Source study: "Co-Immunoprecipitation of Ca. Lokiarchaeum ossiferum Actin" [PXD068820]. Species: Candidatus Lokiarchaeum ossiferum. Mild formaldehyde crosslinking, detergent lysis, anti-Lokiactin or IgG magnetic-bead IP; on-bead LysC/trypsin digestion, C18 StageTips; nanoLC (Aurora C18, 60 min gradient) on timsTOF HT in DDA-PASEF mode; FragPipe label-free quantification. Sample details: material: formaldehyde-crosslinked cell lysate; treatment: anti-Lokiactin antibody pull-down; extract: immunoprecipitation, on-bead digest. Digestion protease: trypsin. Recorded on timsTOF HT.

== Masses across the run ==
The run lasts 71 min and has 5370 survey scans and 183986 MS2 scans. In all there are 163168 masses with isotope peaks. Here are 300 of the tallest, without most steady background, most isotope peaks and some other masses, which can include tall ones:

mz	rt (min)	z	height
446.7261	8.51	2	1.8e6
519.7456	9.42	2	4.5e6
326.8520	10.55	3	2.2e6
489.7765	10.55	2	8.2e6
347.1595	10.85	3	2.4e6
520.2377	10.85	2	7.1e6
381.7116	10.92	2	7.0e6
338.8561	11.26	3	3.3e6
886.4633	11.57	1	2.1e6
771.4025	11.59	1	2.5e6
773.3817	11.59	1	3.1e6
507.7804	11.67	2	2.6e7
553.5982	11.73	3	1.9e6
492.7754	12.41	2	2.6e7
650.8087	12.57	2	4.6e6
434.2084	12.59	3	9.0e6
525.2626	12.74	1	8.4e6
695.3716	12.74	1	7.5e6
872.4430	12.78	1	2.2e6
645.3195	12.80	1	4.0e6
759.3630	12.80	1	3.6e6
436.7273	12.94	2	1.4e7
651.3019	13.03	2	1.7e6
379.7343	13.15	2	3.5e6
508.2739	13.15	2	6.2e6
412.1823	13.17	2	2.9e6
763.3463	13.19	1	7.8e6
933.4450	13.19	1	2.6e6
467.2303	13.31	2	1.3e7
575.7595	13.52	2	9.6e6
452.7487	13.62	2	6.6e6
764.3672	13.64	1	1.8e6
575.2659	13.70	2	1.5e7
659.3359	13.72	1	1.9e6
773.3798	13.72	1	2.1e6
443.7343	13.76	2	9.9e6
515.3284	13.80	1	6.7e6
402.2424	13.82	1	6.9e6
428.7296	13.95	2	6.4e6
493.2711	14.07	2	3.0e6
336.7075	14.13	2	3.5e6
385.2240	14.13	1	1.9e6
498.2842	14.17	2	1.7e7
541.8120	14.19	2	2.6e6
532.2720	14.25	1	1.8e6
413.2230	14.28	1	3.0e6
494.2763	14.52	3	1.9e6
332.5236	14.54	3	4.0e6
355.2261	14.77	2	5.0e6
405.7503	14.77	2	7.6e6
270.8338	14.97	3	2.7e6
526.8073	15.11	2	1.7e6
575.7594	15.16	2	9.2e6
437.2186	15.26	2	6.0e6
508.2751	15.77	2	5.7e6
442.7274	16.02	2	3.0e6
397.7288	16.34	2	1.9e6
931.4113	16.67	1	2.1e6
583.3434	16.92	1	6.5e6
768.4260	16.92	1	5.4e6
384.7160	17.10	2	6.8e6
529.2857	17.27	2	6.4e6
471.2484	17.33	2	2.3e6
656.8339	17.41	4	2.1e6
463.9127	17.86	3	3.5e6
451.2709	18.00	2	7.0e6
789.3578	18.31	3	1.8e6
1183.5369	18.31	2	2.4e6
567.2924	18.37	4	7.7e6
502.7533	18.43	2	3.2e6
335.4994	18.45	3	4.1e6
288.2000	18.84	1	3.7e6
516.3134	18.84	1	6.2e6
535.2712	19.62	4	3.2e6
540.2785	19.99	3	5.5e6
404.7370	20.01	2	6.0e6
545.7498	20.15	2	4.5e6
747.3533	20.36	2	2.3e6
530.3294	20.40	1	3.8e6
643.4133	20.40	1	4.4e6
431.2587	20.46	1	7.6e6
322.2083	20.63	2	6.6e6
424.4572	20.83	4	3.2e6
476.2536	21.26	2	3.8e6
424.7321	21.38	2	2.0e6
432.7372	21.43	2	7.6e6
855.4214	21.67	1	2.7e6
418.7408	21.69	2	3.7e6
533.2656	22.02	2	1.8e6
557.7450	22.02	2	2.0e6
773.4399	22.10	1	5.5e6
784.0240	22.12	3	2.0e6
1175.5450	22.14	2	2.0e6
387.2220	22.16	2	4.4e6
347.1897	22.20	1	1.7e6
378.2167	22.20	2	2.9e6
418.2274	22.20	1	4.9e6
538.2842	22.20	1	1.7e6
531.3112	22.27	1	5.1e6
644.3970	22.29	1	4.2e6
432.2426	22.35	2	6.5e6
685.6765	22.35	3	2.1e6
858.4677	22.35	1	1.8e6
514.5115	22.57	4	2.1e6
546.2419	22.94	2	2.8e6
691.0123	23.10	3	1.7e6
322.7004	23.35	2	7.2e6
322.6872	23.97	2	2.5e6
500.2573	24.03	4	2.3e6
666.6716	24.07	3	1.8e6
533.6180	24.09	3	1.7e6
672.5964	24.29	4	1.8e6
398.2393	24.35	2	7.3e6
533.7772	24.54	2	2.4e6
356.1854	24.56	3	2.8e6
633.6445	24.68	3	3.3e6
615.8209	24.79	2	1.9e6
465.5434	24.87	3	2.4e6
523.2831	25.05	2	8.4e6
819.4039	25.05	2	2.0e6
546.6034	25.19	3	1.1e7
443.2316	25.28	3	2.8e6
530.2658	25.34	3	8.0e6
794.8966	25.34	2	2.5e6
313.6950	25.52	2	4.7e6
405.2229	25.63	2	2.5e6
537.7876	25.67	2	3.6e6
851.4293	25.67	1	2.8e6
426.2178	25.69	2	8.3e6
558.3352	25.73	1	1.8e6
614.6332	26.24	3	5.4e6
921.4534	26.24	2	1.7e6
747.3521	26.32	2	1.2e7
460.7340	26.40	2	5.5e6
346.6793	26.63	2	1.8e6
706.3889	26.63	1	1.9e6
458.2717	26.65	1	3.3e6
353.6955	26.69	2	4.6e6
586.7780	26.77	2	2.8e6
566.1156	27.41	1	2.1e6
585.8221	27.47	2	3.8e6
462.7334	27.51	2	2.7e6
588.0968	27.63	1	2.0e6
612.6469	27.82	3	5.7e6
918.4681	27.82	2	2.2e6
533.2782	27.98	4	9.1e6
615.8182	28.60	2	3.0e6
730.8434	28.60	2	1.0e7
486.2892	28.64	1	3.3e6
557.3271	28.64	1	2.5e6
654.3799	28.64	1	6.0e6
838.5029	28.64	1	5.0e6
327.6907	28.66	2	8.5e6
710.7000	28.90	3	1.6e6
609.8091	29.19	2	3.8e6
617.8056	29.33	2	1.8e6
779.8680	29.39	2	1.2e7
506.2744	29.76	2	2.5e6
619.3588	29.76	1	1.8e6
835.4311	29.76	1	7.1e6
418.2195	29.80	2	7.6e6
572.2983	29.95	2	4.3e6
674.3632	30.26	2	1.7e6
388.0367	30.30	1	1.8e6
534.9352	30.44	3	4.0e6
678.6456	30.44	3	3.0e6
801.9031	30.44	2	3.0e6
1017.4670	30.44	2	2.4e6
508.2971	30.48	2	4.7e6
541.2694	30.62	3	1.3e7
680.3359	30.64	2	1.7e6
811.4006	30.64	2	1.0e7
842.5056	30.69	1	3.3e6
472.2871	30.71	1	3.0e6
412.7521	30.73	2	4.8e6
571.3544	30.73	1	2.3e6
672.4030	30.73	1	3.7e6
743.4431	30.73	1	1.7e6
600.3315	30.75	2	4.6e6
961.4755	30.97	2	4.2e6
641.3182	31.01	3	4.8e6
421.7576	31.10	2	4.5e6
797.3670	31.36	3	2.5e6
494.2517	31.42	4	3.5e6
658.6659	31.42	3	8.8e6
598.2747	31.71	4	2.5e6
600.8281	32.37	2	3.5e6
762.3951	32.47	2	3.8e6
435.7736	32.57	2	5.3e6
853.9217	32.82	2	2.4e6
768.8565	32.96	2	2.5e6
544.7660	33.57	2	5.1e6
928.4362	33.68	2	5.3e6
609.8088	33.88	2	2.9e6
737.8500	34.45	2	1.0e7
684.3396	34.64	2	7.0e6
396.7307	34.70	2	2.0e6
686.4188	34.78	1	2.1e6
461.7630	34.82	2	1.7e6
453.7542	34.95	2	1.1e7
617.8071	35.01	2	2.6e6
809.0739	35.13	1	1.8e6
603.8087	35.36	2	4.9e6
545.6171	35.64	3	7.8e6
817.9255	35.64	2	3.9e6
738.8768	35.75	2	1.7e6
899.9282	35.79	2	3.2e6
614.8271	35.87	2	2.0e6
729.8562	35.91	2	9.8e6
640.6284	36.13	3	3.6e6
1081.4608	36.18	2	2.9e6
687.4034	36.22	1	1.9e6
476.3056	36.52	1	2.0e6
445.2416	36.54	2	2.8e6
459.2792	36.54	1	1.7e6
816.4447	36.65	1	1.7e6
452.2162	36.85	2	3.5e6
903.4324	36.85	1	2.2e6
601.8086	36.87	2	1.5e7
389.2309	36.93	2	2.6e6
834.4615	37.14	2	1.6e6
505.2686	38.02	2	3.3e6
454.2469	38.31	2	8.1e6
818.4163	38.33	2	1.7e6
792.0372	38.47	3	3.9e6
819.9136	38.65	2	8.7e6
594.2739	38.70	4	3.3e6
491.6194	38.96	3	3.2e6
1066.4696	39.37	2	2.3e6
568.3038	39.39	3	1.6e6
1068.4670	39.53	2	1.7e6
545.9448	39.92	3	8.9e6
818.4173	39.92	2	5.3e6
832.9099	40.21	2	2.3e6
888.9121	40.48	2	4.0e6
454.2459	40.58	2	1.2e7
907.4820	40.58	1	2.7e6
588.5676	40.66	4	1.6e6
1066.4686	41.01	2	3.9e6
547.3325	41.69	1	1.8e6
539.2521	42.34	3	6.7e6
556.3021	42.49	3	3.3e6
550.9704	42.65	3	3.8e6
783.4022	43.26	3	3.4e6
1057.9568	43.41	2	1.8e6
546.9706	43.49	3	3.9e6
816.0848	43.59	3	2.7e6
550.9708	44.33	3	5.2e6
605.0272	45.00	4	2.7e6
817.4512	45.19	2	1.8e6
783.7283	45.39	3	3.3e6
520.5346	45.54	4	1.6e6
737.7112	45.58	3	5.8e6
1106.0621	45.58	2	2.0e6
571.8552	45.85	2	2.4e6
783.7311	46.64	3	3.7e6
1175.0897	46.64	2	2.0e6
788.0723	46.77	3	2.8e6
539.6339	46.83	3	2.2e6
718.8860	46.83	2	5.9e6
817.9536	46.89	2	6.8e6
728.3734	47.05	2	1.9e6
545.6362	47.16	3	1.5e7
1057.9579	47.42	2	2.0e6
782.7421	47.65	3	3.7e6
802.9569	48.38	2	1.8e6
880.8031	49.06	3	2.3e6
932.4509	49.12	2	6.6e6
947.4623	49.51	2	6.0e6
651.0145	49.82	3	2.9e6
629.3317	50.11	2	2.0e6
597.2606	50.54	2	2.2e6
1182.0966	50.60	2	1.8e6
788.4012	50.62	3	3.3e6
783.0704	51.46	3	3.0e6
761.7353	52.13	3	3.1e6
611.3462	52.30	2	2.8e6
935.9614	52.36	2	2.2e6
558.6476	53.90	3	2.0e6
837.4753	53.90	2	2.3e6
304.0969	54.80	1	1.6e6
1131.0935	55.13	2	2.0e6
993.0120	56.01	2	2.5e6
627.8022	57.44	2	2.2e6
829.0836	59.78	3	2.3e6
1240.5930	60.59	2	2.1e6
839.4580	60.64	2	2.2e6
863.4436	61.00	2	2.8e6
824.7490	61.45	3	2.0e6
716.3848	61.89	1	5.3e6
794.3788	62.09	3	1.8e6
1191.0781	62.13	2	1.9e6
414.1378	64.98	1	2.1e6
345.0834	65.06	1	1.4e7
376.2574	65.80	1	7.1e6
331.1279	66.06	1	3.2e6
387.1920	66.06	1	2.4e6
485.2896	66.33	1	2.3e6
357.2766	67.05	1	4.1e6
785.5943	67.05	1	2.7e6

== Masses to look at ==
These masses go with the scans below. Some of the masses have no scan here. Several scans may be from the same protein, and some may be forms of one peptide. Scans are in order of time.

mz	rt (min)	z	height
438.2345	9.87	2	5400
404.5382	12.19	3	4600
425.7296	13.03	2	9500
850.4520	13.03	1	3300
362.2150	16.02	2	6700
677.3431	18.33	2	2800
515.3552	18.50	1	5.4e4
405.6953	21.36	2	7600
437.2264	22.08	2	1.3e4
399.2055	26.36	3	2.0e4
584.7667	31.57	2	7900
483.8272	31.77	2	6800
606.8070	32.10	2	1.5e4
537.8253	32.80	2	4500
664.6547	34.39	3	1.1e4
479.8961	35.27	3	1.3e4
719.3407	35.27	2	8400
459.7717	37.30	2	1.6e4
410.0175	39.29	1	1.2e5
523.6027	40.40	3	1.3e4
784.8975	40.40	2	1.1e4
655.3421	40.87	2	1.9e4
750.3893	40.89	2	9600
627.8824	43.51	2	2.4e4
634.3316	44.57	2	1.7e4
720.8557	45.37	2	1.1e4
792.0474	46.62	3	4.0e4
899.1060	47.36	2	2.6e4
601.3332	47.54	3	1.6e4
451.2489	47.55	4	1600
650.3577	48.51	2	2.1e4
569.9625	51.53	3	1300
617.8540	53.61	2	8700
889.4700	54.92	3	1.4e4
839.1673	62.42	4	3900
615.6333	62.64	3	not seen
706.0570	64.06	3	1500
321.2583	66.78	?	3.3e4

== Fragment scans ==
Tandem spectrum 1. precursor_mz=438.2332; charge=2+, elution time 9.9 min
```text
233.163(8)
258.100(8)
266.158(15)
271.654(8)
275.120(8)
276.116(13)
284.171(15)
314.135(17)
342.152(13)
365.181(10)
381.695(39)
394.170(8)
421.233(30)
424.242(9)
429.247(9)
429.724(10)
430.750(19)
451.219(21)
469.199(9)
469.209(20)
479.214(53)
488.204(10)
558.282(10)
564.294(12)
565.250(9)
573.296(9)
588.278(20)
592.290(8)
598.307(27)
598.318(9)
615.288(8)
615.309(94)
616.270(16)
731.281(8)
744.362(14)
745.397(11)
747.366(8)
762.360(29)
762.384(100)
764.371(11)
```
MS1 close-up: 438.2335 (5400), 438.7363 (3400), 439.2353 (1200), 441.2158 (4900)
What each peak is: 284.171 -> y2, 421.233 -> y3, 558.282 -> y4, 615.309 -> y5, 762.384 -> y6, 381.695 -> y6²⁺, 592.290 -> b5, 365.181 -> b6²⁺, 266.158 -> y2-H2O, 233.163 -> a2, 429.724 -> parent-NH3²⁺, 342.152 -> FGH internal, 479.214 -> FGHH internal
Top candidate: IFGHHHK (almost certain, 99%)
Protein: Ferredoxin--NADP reductase (NEF87_004805, A0ABY6HYA4)

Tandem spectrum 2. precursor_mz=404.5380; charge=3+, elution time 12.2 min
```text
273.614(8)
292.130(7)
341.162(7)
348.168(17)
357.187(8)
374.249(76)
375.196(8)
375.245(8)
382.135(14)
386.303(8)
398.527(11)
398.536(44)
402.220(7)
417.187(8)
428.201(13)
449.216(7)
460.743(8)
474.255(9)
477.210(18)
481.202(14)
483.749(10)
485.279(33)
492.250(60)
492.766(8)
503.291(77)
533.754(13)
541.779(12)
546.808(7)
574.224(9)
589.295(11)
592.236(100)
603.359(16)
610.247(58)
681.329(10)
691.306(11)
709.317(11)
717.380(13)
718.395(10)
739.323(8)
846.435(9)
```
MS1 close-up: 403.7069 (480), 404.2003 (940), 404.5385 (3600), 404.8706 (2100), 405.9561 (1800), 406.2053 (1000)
What each peak is: 374.249 -> y3, 503.291 -> y4, 717.380 -> y6, 846.435 -> y7, 492.250 -> y8²⁺, 541.779 -> y9²⁺, 610.247 -> b5, 709.317 -> b6, 485.279 -> y4-H2O, 348.168 -> b3-H2O, 477.210 -> b4-H2O, 592.236 -> b5-H2O, 691.306 -> b6-H2O, 398.536 -> parent-H2O³⁺, 357.187 -> EAR internal, 382.135 -> HED internal, 481.202 -> VHED internal
Top candidate: EVHEDVEARK (almost certain, 99%)
Protein: NFACT RNA-binding domain-containing protein (NEF87_002728, A0ABY6HSW5)

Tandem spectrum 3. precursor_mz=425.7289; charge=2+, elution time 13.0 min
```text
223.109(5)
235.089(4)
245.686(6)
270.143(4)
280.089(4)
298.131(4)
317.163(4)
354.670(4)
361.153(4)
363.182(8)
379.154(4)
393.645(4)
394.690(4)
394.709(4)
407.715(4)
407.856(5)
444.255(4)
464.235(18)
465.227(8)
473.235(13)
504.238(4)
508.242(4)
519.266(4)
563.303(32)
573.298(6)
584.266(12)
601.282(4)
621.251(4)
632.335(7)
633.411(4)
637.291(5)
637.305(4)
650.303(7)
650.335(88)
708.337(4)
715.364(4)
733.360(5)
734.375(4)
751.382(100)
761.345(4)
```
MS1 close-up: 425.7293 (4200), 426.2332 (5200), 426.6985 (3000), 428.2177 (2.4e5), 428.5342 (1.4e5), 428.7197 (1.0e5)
What each peak is: 464.235 -> y4, 563.303 -> y5, 650.335 -> y6, 751.382 -> y7, 270.143 -> b3-H2O
Top candidate: VTSVTTDK (almost certain, 99%)
Protein: D-amino acid dehydrogenase (NEF87_004804, A0ABY6HYB0)

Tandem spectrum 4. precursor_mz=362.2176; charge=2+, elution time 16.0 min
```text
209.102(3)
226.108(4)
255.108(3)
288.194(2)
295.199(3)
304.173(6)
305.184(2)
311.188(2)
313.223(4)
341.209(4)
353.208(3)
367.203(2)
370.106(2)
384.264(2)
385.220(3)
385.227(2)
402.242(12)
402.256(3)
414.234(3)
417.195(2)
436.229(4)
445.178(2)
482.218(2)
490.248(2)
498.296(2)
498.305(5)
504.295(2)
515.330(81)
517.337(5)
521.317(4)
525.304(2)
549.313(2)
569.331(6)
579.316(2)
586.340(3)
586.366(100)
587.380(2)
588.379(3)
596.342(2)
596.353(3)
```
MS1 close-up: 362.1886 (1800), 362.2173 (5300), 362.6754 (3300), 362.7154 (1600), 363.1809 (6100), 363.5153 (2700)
What each peak is: 402.242 -> y4, 515.330 -> y5, 586.366 -> y6, 209.102 -> b2, 436.229 -> b5, 549.313 -> b6, 385.220 -> y4-NH3, 498.305 -> y5-NH3, 304.173 -> b3-H2O, 521.317 -> a6, 353.208 -> parent-H2O²⁺
Top candidate: HAIGGIR (almost certain, 99%)
Protein: D-amino acid dehydrogenase (NEF87_004804, A0ABY6HYB0)

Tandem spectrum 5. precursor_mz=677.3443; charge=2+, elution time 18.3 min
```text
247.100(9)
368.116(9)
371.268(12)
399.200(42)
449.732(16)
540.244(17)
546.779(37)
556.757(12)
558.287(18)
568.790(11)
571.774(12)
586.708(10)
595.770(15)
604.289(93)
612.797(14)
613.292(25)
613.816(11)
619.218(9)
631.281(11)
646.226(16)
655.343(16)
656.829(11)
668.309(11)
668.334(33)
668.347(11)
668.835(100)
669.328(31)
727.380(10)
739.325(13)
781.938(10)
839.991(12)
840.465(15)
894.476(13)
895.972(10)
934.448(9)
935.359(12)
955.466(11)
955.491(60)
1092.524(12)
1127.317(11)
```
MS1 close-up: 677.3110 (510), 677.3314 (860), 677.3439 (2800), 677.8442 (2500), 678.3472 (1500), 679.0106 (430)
What each peak is: 399.200 -> y3, 840.465 -> b7, 955.491 -> b8, 546.779 -> b9²⁺, 604.289 -> b10²⁺, 595.770 -> b10-NH3²⁺, 668.334 -> parent-H2O²⁺, 668.835 -> parent-NH3²⁺
Top candidate: LVRDELNDHDK (highly likely, 90%)
Protein: D-amino acid dehydrogenase (NEF87_004804, A0ABY6HYB0)

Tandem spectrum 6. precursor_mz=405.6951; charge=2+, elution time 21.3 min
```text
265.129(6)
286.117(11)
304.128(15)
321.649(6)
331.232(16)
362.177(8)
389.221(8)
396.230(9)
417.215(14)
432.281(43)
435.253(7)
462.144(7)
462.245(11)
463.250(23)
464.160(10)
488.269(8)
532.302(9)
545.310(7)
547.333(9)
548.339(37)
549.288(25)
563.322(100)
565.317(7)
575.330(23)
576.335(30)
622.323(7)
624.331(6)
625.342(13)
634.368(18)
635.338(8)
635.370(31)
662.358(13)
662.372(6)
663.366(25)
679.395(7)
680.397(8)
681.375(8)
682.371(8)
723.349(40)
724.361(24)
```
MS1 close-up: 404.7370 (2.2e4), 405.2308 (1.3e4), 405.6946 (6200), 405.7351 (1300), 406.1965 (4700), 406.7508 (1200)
What each peak is: 331.232 -> y3, 432.281 -> y4, 563.322 -> y5, 723.349 -> y6, 362.177 -> y6²⁺, 545.310 -> y5-H2O, 462.144 -> b4-H2O, 417.215 -> MTAL internal, 464.160 -> C(+57.02)MTA internal
Top candidate: SC(+57.02)MTALK (highly likely, 95%)
Protein: Ferredoxin--NADP reductase (NEF87_004805, A0ABY6HYA4)

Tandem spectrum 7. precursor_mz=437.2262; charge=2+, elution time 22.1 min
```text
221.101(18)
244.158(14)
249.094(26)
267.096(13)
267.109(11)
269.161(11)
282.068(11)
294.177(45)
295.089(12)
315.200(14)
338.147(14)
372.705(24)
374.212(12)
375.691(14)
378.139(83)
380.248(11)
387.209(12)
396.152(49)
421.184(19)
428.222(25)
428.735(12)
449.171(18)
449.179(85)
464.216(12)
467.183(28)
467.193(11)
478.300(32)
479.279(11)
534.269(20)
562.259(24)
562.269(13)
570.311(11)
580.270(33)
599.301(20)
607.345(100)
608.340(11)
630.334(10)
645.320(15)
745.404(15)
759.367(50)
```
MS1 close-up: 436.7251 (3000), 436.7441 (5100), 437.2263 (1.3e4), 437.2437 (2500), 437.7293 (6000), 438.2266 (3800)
What each peak is: 294.177 -> y2, 478.300 -> y4, 607.345 -> y5, 372.705 -> y6²⁺, 267.109 -> b2, 396.152 -> b3, 467.193 -> b4, 580.270 -> b5, 249.094 -> b2-H2O, 378.139 -> b3-H2O, 449.179 -> b4-H2O, 562.259 -> b5-H2O, 428.222 -> parent-H2O²⁺, 338.147 -> HEA internal
Top candidate: EHEALFK (almost certain, 98%)
Protein: D-amino acid dehydrogenase (NEF87_004804, A0ABY6HYB0)

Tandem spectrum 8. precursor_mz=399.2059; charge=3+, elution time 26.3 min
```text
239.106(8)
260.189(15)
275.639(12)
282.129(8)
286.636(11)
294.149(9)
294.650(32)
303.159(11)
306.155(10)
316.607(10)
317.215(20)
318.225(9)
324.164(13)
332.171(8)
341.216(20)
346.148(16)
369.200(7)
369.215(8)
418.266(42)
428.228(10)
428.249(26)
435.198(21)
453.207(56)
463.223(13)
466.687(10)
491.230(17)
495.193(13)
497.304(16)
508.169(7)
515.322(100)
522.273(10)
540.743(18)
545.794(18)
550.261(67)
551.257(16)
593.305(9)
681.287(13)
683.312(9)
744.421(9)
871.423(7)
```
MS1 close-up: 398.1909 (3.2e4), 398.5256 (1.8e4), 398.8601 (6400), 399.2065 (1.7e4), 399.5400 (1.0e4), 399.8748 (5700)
What each peak is: none made
Top candidate: not identified

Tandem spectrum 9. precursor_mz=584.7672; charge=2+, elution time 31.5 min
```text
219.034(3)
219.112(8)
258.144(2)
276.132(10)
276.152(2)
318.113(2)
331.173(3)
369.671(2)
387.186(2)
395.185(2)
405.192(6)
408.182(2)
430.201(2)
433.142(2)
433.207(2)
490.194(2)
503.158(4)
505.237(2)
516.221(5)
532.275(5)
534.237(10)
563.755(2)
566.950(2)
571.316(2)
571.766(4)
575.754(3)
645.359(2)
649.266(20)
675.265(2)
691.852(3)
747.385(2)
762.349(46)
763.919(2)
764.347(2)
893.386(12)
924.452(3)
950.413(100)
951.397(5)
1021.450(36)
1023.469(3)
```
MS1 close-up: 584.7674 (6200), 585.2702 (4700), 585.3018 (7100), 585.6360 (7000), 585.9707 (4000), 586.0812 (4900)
What each peak is: 276.152 -> y2, 405.192 -> y3, 534.237 -> y4, 649.266 -> y5, 762.349 -> y6, 950.413 -> y8, 1021.450 -> y9, 219.112 -> b2, 276.132 -> b3, 893.386 -> b8, 258.144 -> y2-H2O, 387.186 -> y3-H2O, 516.221 -> y4-H2O, 575.754 -> parent-H2O²⁺, 503.158 -> DEEE internal
Top candidate: FAGMIDEEEK (almost certain, 99%)
Protein: Ferredoxin--NADP reductase (NEF87_004805, A0ABY6HYA4)

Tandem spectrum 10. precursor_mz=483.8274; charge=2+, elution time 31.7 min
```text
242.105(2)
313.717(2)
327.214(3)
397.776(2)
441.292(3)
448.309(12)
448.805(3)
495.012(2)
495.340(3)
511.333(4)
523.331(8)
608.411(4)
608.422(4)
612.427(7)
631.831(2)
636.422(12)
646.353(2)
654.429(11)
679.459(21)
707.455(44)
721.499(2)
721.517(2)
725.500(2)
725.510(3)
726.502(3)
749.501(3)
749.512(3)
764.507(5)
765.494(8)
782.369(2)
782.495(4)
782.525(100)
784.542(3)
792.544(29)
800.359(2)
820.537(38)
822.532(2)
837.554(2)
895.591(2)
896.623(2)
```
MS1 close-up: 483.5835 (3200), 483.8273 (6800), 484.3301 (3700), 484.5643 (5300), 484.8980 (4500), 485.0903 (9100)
What each peak is: 612.427 -> y5, 725.500 -> y6, 782.525 -> y7, 448.309 -> y8²⁺, 511.333 -> b5, 707.455 -> b7, 820.537 -> b8, 765.494 -> y7-NH3, 679.459 -> a7, 792.544 -> a8, 327.214 -> GIR internal
Top candidate: AIGIRPVIK (almost certain, 99%)
Protein: Ferredoxin--NADP reductase (NEF87_004805, A0ABY6HYA4)

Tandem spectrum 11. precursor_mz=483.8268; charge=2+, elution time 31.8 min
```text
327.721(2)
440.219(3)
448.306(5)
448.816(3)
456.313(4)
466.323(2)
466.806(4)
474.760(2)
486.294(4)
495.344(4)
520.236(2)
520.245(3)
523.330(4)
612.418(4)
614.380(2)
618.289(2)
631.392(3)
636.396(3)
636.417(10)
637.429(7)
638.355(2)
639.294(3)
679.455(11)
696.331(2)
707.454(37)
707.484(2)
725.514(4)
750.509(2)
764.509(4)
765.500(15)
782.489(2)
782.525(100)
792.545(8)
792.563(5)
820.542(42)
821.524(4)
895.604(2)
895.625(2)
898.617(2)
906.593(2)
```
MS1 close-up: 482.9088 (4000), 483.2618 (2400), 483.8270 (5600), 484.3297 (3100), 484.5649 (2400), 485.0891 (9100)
The same precursor as scan 10 and at about the same time. Shared peaks include that scan's b7, b8, y5, y6, y7 and y8²⁺.
What each peak is: 456.313 -> y4, 612.418 -> y5, 725.514 -> y6, 782.525 -> y7, 895.604 -> y8, 448.306 -> y8²⁺, 707.454 -> b7, 820.542 -> b8, 765.500 -> y7-NH3, 679.455 -> a7, 792.545 -> a8
Top candidate: AIGIRPVIK (almost certain, 99%)
Protein: Ferredoxin--NADP reductase (NEF87_004805, A0ABY6HYA4)

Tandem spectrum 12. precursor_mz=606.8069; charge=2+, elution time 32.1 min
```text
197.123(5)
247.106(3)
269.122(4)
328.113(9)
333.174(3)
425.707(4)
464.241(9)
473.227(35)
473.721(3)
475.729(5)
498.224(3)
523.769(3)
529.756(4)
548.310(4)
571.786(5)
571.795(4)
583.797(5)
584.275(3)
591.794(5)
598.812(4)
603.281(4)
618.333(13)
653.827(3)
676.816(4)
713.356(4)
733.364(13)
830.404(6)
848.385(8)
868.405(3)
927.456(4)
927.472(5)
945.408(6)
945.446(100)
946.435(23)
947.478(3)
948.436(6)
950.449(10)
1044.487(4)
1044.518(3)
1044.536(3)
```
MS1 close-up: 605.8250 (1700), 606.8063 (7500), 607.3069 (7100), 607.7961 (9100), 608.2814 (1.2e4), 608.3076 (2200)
What each peak is: 618.333 -> y5, 733.364 -> y6, 848.385 -> y7, 945.446 -> y8, 473.227 -> y8²⁺, 1044.518 -> y9, 328.113 -> PDD internal
Top candidate: APVPDDAIVC(+57.02)R (almost certain, 99%)
Protein: Ferredoxin--NADP reductase (NEF87_004805, A0ABY6HYA4)

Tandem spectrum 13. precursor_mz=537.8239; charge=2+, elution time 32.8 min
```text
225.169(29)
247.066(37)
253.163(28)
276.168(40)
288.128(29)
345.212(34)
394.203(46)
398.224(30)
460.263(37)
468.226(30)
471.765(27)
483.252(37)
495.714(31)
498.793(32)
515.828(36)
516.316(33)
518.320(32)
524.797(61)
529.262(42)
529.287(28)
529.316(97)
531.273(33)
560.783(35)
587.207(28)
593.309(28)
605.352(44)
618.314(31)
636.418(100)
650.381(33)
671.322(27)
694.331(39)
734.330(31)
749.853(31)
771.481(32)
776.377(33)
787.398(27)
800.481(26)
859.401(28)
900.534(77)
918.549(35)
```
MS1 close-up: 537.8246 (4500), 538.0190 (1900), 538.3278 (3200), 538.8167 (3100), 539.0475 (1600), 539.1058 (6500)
What each peak is: 276.168 -> y2, 918.549 -> y8, 636.418 -> b6, 900.534 -> b8, 253.163 -> b2-NH3, 529.316 -> parent-NH3²⁺
Top candidate: RLGVPIYTR (highly likely, 95%)
Protein: Ferredoxin--NADP reductase (NEF87_004805, A0ABY6HYA4)

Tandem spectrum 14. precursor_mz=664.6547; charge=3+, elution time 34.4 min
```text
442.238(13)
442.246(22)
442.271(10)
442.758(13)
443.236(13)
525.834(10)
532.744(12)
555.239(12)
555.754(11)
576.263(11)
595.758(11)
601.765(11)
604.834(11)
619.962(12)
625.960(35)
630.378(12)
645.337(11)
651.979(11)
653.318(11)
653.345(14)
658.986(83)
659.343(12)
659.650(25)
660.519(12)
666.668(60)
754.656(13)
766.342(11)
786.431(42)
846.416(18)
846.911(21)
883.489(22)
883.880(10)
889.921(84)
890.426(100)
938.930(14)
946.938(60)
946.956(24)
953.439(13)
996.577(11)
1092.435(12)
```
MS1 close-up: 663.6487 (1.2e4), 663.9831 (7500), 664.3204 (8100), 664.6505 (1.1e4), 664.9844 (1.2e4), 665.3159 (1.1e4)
What each peak is: 786.431 -> y7, 883.489 -> y8, 442.246 -> y8²⁺, 996.577 -> y9, 604.834 -> y11²⁺, 846.416 -> y15²⁺, 889.921 -> y16²⁺, 946.938 -> y17²⁺, 555.239 -> b10²⁺, 766.342 -> b14²⁺, 1092.435 -> b10-NH3, 658.986 -> parent-NH3³⁺, 846.911 -> y15²⁺ M+1, 890.426 -> y16²⁺ M+1
Top candidate: VNSC(+57.02)EGHPDLPPIDSQVK (highly likely, 90%)
Protein: Ferredoxin--NADP reductase (NEF87_004805, A0ABY6HYA4)

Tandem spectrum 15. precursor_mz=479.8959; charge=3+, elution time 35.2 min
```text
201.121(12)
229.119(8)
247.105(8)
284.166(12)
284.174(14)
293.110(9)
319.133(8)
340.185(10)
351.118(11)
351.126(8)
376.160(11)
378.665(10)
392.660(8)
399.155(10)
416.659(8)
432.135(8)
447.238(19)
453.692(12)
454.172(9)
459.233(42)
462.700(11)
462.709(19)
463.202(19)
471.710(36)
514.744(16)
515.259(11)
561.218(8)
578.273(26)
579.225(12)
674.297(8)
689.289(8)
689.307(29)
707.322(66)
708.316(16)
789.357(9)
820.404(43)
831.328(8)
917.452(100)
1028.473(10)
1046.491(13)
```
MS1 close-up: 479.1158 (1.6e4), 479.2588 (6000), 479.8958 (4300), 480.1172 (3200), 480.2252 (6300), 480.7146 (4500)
What each peak is: 284.174 -> y2, 447.238 -> y3, 578.273 -> y4, 707.322 -> y5, 820.404 -> y6, 917.452 -> y7, 459.233 -> y7²⁺, 1046.491 -> y8, 229.119 -> b2, 689.307 -> y5-H2O, 1028.473 -> y8-H2O, 514.744 -> y8-H2O²⁺, 201.121 -> a2, 340.185 -> EPI internal, 561.218 -> EMYH internal
Top candidate: VEYEPIEMYHK (almost certain, 99%)
Protein: Ferredoxin--NADP reductase (NEF87_004805, A0ABY6HYA4)

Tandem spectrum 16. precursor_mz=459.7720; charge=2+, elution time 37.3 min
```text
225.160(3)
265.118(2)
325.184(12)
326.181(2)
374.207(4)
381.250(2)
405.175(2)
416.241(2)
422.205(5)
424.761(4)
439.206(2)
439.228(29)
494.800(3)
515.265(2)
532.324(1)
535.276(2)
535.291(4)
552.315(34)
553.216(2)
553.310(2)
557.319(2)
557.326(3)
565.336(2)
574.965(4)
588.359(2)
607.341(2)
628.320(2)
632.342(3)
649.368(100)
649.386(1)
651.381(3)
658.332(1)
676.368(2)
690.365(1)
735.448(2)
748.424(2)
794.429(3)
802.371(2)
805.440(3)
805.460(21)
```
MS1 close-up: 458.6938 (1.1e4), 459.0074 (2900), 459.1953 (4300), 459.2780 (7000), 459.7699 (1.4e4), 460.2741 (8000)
What each peak is: 439.228 -> y3, 552.315 -> y4, 649.368 -> y5, 325.184 -> y5²⁺, 748.424 -> y6, 805.460 -> y7, 422.205 -> y3-NH3, 535.291 -> y4-NH3, 632.342 -> y5-NH3, 265.118 -> YT internal, 374.207 -> PIY internal
Top candidate: LGVPIYTR (almost certain, 99%)
Protein: Ferredoxin--NADP reductase (NEF87_004805, A0ABY6HYA4)

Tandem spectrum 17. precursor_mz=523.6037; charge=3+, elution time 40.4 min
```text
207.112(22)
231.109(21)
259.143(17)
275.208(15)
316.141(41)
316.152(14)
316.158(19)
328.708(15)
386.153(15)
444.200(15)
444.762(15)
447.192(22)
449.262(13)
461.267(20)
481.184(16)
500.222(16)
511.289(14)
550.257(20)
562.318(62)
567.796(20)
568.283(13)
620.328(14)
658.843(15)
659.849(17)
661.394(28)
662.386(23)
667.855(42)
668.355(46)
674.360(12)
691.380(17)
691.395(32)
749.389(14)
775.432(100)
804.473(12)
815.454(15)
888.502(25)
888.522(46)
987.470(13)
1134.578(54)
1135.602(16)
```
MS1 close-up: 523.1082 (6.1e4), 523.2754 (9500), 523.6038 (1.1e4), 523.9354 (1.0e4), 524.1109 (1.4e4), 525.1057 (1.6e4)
What each peak is: 275.208 -> y2, 461.267 -> y4, 562.318 -> y5, 661.394 -> y6, 775.432 -> y7, 888.522 -> y8, 444.762 -> y8²⁺, 1134.578 -> y10, 567.796 -> y10²⁺, 667.855 -> y12²⁺, 749.389 -> y13²⁺, 550.257 -> b5, 658.843 -> y12-H2O²⁺, 207.112 -> a2, 316.152 -> SID internal, 447.192 -> SIDM internal, 668.355 -> y12²⁺ M+1
Top candidate: AYSIDMINVTDAKK (almost certain, 99%)
Protein: Small ribosomal subunit protein eS8 (rps8e, A0ABY6HYK7)

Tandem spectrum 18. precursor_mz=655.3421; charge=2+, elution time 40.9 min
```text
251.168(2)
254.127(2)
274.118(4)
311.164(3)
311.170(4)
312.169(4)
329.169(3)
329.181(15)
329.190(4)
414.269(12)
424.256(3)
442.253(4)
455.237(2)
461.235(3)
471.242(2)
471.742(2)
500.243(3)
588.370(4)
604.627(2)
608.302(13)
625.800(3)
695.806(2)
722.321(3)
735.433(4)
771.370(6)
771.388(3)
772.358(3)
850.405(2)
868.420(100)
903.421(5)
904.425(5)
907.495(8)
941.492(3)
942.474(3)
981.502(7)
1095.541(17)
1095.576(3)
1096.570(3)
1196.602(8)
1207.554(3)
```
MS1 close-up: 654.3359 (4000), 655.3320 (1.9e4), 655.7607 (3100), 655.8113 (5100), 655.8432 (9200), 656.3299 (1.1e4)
What each peak is: 461.235 -> y4, 608.302 -> y5, 771.370 -> y6, 868.420 -> y7, 981.502 -> y8, 1095.541 -> y9, 1196.602 -> y10, 329.181 -> b3, 850.405 -> y7-H2O, 311.170 -> b3-H2O, 424.256 -> b4-H2O
Top candidate: ITNIPYFQGEK (almost certain, 99%)
Protein: Ferredoxin--NADP reductase (NEF87_004805, A0ABY6HYA4)

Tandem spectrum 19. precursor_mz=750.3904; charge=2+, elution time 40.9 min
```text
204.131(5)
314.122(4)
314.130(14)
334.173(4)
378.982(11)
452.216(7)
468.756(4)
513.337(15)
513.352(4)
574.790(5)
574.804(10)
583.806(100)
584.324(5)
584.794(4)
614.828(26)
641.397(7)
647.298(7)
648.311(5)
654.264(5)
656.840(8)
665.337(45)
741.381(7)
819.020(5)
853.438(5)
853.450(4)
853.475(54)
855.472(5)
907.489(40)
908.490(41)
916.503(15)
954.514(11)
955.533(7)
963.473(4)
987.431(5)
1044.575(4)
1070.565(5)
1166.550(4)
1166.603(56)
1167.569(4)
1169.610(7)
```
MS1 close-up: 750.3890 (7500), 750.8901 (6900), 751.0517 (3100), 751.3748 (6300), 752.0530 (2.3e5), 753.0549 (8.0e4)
What each peak is: 204.131 -> y2, 513.337 -> y5, 641.397 -> y7, 853.475 -> y9, 954.514 -> y10, 1166.603 -> y12, 583.806 -> y12²⁺, 665.337 -> y13²⁺, 334.173 -> b3, 647.298 -> b6, 987.431 -> b10, 468.756 -> y10-H2O²⁺, 574.804 -> y12-H2O²⁺, 741.381 -> parent-H2O²⁺
Top candidate: GLYPDTPDGAPIVGK (almost certain, 99%)
Protein: D-amino acid dehydrogenase (NEF87_004804, A0ABY6HYB0)

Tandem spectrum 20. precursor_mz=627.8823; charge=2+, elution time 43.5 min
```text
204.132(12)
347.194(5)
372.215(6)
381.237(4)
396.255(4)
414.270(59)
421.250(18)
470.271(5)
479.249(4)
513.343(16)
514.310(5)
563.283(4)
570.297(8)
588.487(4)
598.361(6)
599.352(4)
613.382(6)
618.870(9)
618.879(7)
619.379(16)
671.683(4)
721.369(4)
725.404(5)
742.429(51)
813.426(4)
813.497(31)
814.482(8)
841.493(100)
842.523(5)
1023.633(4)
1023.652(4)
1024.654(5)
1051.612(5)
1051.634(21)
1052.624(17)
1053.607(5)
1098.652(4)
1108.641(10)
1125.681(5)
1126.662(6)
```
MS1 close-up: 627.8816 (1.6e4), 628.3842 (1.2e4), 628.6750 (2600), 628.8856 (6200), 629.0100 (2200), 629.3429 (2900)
What each peak is: 204.132 -> y2, 414.270 -> y4, 513.343 -> y5, 1098.652 -> y10, 514.310 -> b4, 613.382 -> b5, 742.429 -> b6, 841.493 -> b7, 421.250 -> b7²⁺, 1051.634 -> b9, 1108.641 -> b10, 725.404 -> b6-NH3, 813.497 -> a7, 1023.633 -> a9, 618.879 -> parent-H2O²⁺, 619.379 -> parent-NH3²⁺
Top candidate: RPIFVEVPLGK (almost certain, 99%)
Protein: Ferredoxin--NADP reductase (NEF87_004805, A0ABY6HYA4)

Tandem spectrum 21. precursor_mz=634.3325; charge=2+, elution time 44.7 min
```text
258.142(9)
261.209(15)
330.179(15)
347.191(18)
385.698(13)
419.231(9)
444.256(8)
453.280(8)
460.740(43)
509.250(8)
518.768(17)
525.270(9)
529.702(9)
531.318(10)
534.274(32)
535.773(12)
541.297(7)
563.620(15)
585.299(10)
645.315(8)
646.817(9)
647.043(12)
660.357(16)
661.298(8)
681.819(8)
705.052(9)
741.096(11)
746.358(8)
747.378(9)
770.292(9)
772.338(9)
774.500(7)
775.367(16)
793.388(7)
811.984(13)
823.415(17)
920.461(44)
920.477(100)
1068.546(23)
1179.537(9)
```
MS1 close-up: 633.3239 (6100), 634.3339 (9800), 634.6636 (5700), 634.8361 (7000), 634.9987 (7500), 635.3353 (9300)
What each peak is: 347.191 -> y3, 531.318 -> y5, 660.357 -> y6, 823.415 -> y7, 920.477 -> y8, 460.740 -> y8²⁺, 534.274 -> y9²⁺, 258.142 -> y2-H2O, 525.270 -> y9-H2O²⁺, 330.179 -> b3-H2O
Top candidate: VTFPYEIAAEK (almost certain, 99%)
Protein: Ferredoxin--NADP reductase (NEF87_004805, A0ABY6HYA4)

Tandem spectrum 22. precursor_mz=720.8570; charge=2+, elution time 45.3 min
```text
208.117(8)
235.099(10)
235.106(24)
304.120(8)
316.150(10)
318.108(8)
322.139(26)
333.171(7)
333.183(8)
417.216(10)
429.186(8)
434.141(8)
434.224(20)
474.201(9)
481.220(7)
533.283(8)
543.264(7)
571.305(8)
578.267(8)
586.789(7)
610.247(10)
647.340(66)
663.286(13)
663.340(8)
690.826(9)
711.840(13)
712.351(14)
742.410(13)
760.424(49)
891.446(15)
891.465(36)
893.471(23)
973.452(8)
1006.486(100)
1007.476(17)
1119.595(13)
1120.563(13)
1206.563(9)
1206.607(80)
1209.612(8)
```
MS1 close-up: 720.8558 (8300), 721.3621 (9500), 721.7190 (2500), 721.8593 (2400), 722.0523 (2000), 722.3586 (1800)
Compared with scan 17, the neutral mass is about 128.09 Da lighter. Shifted by that mass: that scan's y4 to 333.171 (y3 here), y5 to 434.224 (y4 here), y7 to 647.340 (y6 here), y8 to 760.424 (y7 here), y10 to 1006.486 (y9 here).
What each peak is: 333.171 -> y3, 434.224 -> y4, 533.283 -> y5, 647.340 -> y6, 760.424 -> y7, 891.465 -> y8, 1006.486 -> y9, 1206.607 -> y11, 235.106 -> b2, 322.139 -> b3, 1007.476 -> b9, 316.150 -> y3-NH3, 742.410 -> y7-H2O, 417.216 -> b4-H2O, 663.286 -> b6-H2O, 711.840 -> parent-H2O²⁺, 712.351 -> parent-NH3²⁺, 474.201 -> DMIN internal
Top candidate: AYSIDMINVTDAK (almost certain, 99%)
Protein: Small ribosomal subunit protein eS8 (rps8e, A0ABY6HYK7)

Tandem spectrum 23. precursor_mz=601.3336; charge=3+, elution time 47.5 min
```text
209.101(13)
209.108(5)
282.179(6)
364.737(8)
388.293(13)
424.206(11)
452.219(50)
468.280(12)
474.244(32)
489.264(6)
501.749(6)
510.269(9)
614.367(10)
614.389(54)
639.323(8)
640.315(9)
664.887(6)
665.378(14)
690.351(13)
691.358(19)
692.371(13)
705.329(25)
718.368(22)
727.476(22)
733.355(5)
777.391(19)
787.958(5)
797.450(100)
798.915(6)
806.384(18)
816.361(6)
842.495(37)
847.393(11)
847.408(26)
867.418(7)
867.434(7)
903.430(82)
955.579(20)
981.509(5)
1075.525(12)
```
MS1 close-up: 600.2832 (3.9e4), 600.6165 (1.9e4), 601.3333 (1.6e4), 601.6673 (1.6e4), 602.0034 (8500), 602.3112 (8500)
What each peak is: 388.293 -> y3, 614.389 -> y5, 727.476 -> y6, 842.495 -> y7, 955.579 -> y8, 664.887 -> y11²⁺, 797.450 -> y14²⁺, 209.101 -> b2, 474.244 -> b5, 718.368 -> b7, 847.408 -> b8, 424.206 -> b8²⁺, 1075.525 -> b10, 468.280 -> PEIK internal, 510.269 -> PPAPF internal
Top candidate: AHPPAPFELDLPEIKK (almost certain, 99%)
Protein: Ferredoxin--NADP reductase (NEF87_004805, A0ABY6HYA4)

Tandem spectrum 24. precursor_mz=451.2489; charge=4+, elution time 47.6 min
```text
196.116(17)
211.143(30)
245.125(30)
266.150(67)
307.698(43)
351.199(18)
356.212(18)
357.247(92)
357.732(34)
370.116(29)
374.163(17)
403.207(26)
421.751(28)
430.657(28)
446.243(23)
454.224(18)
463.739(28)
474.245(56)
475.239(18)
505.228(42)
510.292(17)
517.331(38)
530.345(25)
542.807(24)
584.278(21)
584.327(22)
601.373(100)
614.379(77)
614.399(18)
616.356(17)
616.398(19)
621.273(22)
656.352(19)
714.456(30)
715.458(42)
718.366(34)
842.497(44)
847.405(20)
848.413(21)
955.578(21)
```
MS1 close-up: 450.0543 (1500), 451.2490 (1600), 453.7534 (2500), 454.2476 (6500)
Same neutral mass as scan 23, at another charge and at about the same time. Shared peaks include scan 23's b5, b7, b8, y5, y7 and y8.
What each peak is: 517.331 -> y4, 614.379 -> y5, 307.698 -> y5²⁺, 842.497 -> y7, 421.751 -> y7²⁺, 955.578 -> y8, 542.807 -> y9²⁺, 616.356 -> y10²⁺, 403.207 -> b4, 474.245 -> b5, 718.366 -> b7, 847.405 -> b8, 656.352 -> y11-NH3²⁺, 266.150 -> PPA internal, 505.228 -> FELD internal, 848.413 -> b8 M+1
Top candidate: AHPPAPFELDLPEIKK (almost certain, 99%)
Protein: Ferredoxin--NADP reductase (NEF87_004805, A0ABY6HYA4)

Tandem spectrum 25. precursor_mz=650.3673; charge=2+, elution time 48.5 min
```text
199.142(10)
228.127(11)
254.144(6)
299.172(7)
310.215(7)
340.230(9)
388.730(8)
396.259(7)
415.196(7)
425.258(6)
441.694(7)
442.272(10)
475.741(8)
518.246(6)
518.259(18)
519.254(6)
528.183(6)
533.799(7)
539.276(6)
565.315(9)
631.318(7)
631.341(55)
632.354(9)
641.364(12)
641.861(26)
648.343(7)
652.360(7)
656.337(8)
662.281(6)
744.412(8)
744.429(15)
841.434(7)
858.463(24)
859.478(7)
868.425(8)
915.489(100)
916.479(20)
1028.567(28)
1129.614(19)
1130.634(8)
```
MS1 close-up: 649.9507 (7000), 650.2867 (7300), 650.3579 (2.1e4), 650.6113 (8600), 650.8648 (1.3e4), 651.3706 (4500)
What each peak is: 518.259 -> y5, 631.341 -> y6, 744.429 -> y7, 858.463 -> y8, 915.489 -> y9, 1028.567 -> y10, 1129.614 -> y11, 565.315 -> y11²⁺, 442.272 -> b5, 841.434 -> y8-NH3, 539.276 -> b6-NH3, 652.360 -> b7-NH3, 641.364 -> parent-H2O²⁺, 641.861 -> parent-NH3²⁺
Top candidate: GITIGNILGNEAK (almost certain, 99%)
Protein: Ferredoxin--NADP reductase (NEF87_004805, A0ABY6HYA4)

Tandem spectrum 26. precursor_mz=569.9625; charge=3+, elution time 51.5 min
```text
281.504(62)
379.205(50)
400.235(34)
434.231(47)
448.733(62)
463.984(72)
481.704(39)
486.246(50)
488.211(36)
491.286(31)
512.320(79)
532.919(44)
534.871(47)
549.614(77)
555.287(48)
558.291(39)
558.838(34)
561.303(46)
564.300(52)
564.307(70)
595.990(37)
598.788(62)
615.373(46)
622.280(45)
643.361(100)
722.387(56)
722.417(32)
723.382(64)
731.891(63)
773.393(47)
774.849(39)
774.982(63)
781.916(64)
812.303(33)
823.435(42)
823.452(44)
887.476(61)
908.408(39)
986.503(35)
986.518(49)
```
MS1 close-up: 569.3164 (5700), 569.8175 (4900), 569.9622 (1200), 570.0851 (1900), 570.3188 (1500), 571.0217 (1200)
What each peak is: 722.387 -> y5, 823.435 -> y6, 598.788 -> y9²⁺, 512.320 -> b4, 643.361 -> b5, 379.205 -> b6²⁺, 986.503 -> b8, 434.231 -> b7-H2O²⁺
Top candidate: IRELMNQTWEIFK (highly likely, 90%)
Protein: FUZ/MON1/HPS1 first Longin domain-containing protein (NEF87_003028, A0ABY6HTR3)

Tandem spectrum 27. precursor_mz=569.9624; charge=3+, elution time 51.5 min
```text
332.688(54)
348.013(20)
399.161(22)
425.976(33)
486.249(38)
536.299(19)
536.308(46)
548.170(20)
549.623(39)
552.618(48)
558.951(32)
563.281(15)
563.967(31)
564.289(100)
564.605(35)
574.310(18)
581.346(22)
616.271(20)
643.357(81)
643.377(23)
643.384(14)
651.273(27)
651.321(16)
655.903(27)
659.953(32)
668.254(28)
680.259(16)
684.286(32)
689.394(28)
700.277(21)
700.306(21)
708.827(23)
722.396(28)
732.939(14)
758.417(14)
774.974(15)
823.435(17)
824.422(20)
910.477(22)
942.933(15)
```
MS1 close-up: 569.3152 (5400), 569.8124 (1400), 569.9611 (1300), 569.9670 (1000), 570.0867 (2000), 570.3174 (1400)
What each peak is: 536.308 -> y4, 823.435 -> y6, 643.357 -> b5, 651.321 -> b10²⁺, 563.967 -> parent-H2O³⁺, 564.289 -> parent-NH3³⁺
Top candidate: IRELMNQTWEIFK (highly likely, 90%)
Protein: FUZ/MON1/HPS1 first Longin domain-containing protein (NEF87_003028, A0ABY6HTR3)

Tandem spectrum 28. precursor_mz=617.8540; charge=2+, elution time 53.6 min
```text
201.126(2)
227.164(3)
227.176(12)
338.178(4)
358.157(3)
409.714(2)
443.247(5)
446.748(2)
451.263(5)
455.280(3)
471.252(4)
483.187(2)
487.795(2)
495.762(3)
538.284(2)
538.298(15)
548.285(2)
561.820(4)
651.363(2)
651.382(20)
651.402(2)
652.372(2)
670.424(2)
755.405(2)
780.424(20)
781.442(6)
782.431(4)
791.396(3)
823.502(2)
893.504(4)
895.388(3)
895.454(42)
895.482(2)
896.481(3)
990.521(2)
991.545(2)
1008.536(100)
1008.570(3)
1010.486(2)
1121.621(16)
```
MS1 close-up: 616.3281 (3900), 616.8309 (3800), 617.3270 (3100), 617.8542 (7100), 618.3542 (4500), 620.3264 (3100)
What each peak is: 338.178 -> y2, 451.263 -> y3, 538.298 -> y4, 651.382 -> y5, 780.424 -> y6, 895.454 -> y7, 1008.536 -> y8, 1121.621 -> y9, 227.176 -> b2, 455.280 -> b4, 990.521 -> y8-H2O, 495.762 -> y8-H2O²⁺, 443.247 -> ELSL internal
Top candidate: IILDELSLYR (almost certain, 99%)
Protein: D-amino acid dehydrogenase (NEF87_004804, A0ABY6HYB0)

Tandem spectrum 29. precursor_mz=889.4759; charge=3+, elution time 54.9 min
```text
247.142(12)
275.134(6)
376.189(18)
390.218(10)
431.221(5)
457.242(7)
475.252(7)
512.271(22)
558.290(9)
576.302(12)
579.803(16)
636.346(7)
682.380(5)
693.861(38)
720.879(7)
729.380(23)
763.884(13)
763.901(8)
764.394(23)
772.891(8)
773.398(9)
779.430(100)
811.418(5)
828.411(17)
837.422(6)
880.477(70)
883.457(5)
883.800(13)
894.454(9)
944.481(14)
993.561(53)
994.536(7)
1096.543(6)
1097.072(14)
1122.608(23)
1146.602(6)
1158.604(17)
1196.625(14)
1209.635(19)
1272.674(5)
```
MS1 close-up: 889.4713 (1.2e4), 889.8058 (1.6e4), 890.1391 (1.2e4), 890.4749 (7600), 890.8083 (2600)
What each peak is: 512.271 -> y4, 682.380 -> y6, 779.430 -> y7, 390.218 -> y7²⁺, 880.477 -> y8, 993.561 -> y9, 1122.608 -> y10, 994.536 -> y18²⁺, 1209.635 -> y22²⁺, 837.422 -> b15²⁺, 431.221 -> b4-H2O, 558.290 -> b10-NH3²⁺, 763.901 -> b14-H2O²⁺, 764.394 -> b14-NH3²⁺, 883.800 -> parent-NH3³⁺
Top candidate: TFTVTEKPEVIDALELTPAVTTYK (about even, 40%)

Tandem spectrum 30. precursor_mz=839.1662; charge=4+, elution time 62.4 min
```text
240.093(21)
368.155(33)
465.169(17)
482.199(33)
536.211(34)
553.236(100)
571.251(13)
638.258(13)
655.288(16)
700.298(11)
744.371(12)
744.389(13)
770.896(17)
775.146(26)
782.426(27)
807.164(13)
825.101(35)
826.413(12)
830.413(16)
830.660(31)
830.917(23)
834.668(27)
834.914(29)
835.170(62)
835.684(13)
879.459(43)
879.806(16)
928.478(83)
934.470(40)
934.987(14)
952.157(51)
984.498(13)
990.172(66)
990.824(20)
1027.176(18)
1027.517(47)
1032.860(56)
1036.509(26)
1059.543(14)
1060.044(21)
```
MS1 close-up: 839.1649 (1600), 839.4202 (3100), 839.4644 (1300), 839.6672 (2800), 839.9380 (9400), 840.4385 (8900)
What each peak is: 934.470 -> y16²⁺, 1059.543 -> y18²⁺, 744.389 -> y19³⁺, 825.101 -> y21³⁺, 879.459 -> y22³⁺, 928.478 -> y23³⁺, 952.157 -> y24³⁺, 990.172 -> y25³⁺, 1032.860 -> y26³⁺, 571.251 -> b5, 368.155 -> b3-H2O, 482.199 -> b4-H2O, 553.236 -> b5-H2O, 834.668 -> parent-H2O⁴⁺, 834.914 -> parent-NH3⁴⁺, 835.170 -> parent-NH3⁴⁺ M+1, 1060.044 -> y18²⁺ M+1
Top candidate: EQQNAFYEILHLPNLNEEQHNGFIQSLK (about even, 40%)

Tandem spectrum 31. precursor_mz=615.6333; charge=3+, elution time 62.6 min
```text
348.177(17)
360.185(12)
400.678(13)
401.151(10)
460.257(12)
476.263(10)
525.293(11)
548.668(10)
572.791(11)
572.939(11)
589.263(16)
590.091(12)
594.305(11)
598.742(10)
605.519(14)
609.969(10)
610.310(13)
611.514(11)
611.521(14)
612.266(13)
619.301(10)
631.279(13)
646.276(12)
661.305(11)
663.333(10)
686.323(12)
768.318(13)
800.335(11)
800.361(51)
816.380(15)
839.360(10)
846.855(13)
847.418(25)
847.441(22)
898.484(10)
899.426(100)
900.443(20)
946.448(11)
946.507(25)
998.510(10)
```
What each peak is: 800.361 -> y6, 400.678 -> y6²⁺, 899.426 -> y7, 998.510 -> y8, 360.185 -> b6²⁺, 847.441 -> b7, 946.507 -> b8, 609.969 -> parent-NH3³⁺
Top candidate: KLESFNQVVDEFFSR (highly likely, 90%)
Protein: NFACT RNA-binding domain-containing protein (NEF87_002728, A0ABY6HSW5)

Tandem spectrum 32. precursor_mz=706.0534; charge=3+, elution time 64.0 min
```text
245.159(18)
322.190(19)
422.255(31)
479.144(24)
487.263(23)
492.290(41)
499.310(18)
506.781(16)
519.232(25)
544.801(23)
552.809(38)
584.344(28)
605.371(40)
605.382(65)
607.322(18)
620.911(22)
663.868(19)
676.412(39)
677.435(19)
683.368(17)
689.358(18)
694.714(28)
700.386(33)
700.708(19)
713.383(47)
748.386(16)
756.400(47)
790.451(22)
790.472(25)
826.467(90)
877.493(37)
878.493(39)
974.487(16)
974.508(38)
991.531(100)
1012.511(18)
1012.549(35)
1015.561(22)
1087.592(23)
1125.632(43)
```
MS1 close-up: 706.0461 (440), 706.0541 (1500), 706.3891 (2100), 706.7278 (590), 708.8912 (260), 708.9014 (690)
What each peak is: 322.190 -> y2, 492.290 -> y4, 605.382 -> y5, 676.412 -> y6, 790.451 -> y7, 877.493 -> y8, 991.531 -> y9, 552.809 -> y10²⁺, 584.344 -> b5, 713.383 -> b6, 826.467 -> b7, 1012.549 -> b8, 506.781 -> b8²⁺, 1125.632 -> b9, 663.868 -> b11²⁺, 756.400 -> b13²⁺, 974.508 -> y9-NH3, 487.263 -> y9-H2O²⁺, 1087.592 -> y10-NH3, 700.386 -> parent-NH3³⁺, 878.493 -> y8 M+1
Top candidate: KLENVEIWLNSNALAVFR (almost certain, 99%)
Protein: Ferredoxin--NADP reductase (NEF87_004805, A0ABY6HYA4)

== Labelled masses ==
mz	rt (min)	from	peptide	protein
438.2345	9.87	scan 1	IFGHHHK	Ferredoxin--NADP reductase (A0ABY6HYA4)
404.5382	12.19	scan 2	EVHEDVEARK	NFACT RNA-binding domain-containing protein (A0ABY6HSW5)
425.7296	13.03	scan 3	VTSVTTDK	D-amino acid dehydrogenase (A0ABY6HYB0)
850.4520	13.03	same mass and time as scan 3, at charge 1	VTSVTTDK	D-amino acid dehydrogenase (A0ABY6HYB0)
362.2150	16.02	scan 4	HAIGGIR	D-amino acid dehydrogenase (A0ABY6HYB0)
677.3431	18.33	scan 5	LVRDELNDHDK	D-amino acid dehydrogenase (A0ABY6HYB0)
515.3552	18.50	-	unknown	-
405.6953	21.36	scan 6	SC(+57.02)MTALK	Ferredoxin--NADP reductase (A0ABY6HYA4)
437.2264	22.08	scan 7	EHEALFK	D-amino acid dehydrogenase (A0ABY6HYB0)
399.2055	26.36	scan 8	unknown	-
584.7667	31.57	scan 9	FAGMIDEEEK	Ferredoxin--NADP reductase (A0ABY6HYA4)
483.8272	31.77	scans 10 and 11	AIGIRPVIK	Ferredoxin--NADP reductase (A0ABY6HYA4)
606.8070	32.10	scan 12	APVPDDAIVC(+57.02)R	Ferredoxin--NADP reductase (A0ABY6HYA4)
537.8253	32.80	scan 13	RLGVPIYTR	Ferredoxin--NADP reductase (A0ABY6HYA4)
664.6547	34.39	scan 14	VNSC(+57.02)EGHPDLPPIDSQVK	Ferredoxin--NADP reductase (A0ABY6HYA4)
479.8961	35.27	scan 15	VEYEPIEMYHK	Ferredoxin--NADP reductase (A0ABY6HYA4)
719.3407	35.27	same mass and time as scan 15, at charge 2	VEYEPIEMYHK	Ferredoxin--NADP reductase (A0ABY6HYA4)
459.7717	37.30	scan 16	LGVPIYTR	Ferredoxin--NADP reductase (A0ABY6HYA4)
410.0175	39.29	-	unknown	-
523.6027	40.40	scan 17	AYSIDMINVTDAKK	rps8e
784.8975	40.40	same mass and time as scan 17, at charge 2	AYSIDMINVTDAKK	rps8e
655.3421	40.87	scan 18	ITNIPYFQGEK	Ferredoxin--NADP reductase (A0ABY6HYA4)
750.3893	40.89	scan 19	GLYPDTPDGAPIVGK	D-amino acid dehydrogenase (A0ABY6HYB0)
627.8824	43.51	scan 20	RPIFVEVPLGK	Ferredoxin--NADP reductase (A0ABY6HYA4)
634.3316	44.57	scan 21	VTFPYEIAAEK	Ferredoxin--NADP reductase (A0ABY6HYA4)
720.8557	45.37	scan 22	AYSIDMINVTDAK	rps8e
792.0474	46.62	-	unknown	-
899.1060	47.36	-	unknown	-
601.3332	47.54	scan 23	AHPPAPFELDLPEIKK	Ferredoxin--NADP reductase (A0ABY6HYA4)
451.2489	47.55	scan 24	AHPPAPFELDLPEIKK	Ferredoxin--NADP reductase (A0ABY6HYA4)
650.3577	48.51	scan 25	GITIGNILGNEAK	Ferredoxin--NADP reductase (A0ABY6HYA4)
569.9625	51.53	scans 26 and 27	IRELMNQTWEIFK	FUZ/MON1/HPS1 first Longin domain-containing protein (A0ABY6HTR3)
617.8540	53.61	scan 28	IILDELSLYR	D-amino acid dehydrogenase (A0ABY6HYB0)
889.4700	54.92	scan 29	TFTVTEKPEVIDALELTPAVTTYK (only a guess)	-
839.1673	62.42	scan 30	EQQNAFYEILHLPNLNEEQHNGFIQSLK (only a guess)	-
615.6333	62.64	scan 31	KLESFNQVVDEFFSR	NFACT RNA-binding domain-containing protein (A0ABY6HSW5)
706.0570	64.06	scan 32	KLENVEIWLNSNALAVFR	Ferredoxin--NADP reductase (A0ABY6HYA4)
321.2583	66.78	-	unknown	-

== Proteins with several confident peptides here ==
- Scans 1, 6, 9, 10, 11, 12, 13, 14, 15, 16, 18, 20, 21, 23, 24, 25 and 32: 15 peptides of Ferredoxin--NADP reductase (NEF87_004805, A0ABY6HYA4). These scans cover residues 48-54, 82-88, 93-110, 177-207, 315-323, 435-450, 482-492, 523-533, 581-611 and 674-694 of its 694 residues.
- Scans 2 and 31: 2 peptides of NFACT RNA-binding domain-containing protein (NEF87_002728, A0ABY6HSW5). These scans cover residues 281-295 and 454-463 of its 711 residues.
- Scans 3, 4, 5, 7, 19 and 28: 6 peptides of D-amino acid dehydrogenase (NEF87_004804, A0ABY6HYB0). These scans cover residues 45-51, 96-102, 183-190, 314-328 and 359-379 of its 388 residues.
- Scans 17 and 22: 2 peptides of Small ribosomal subunit protein eS8 (rps8e, A0ABY6HYK7). These scans cover residues 56-69 of its 126 residues.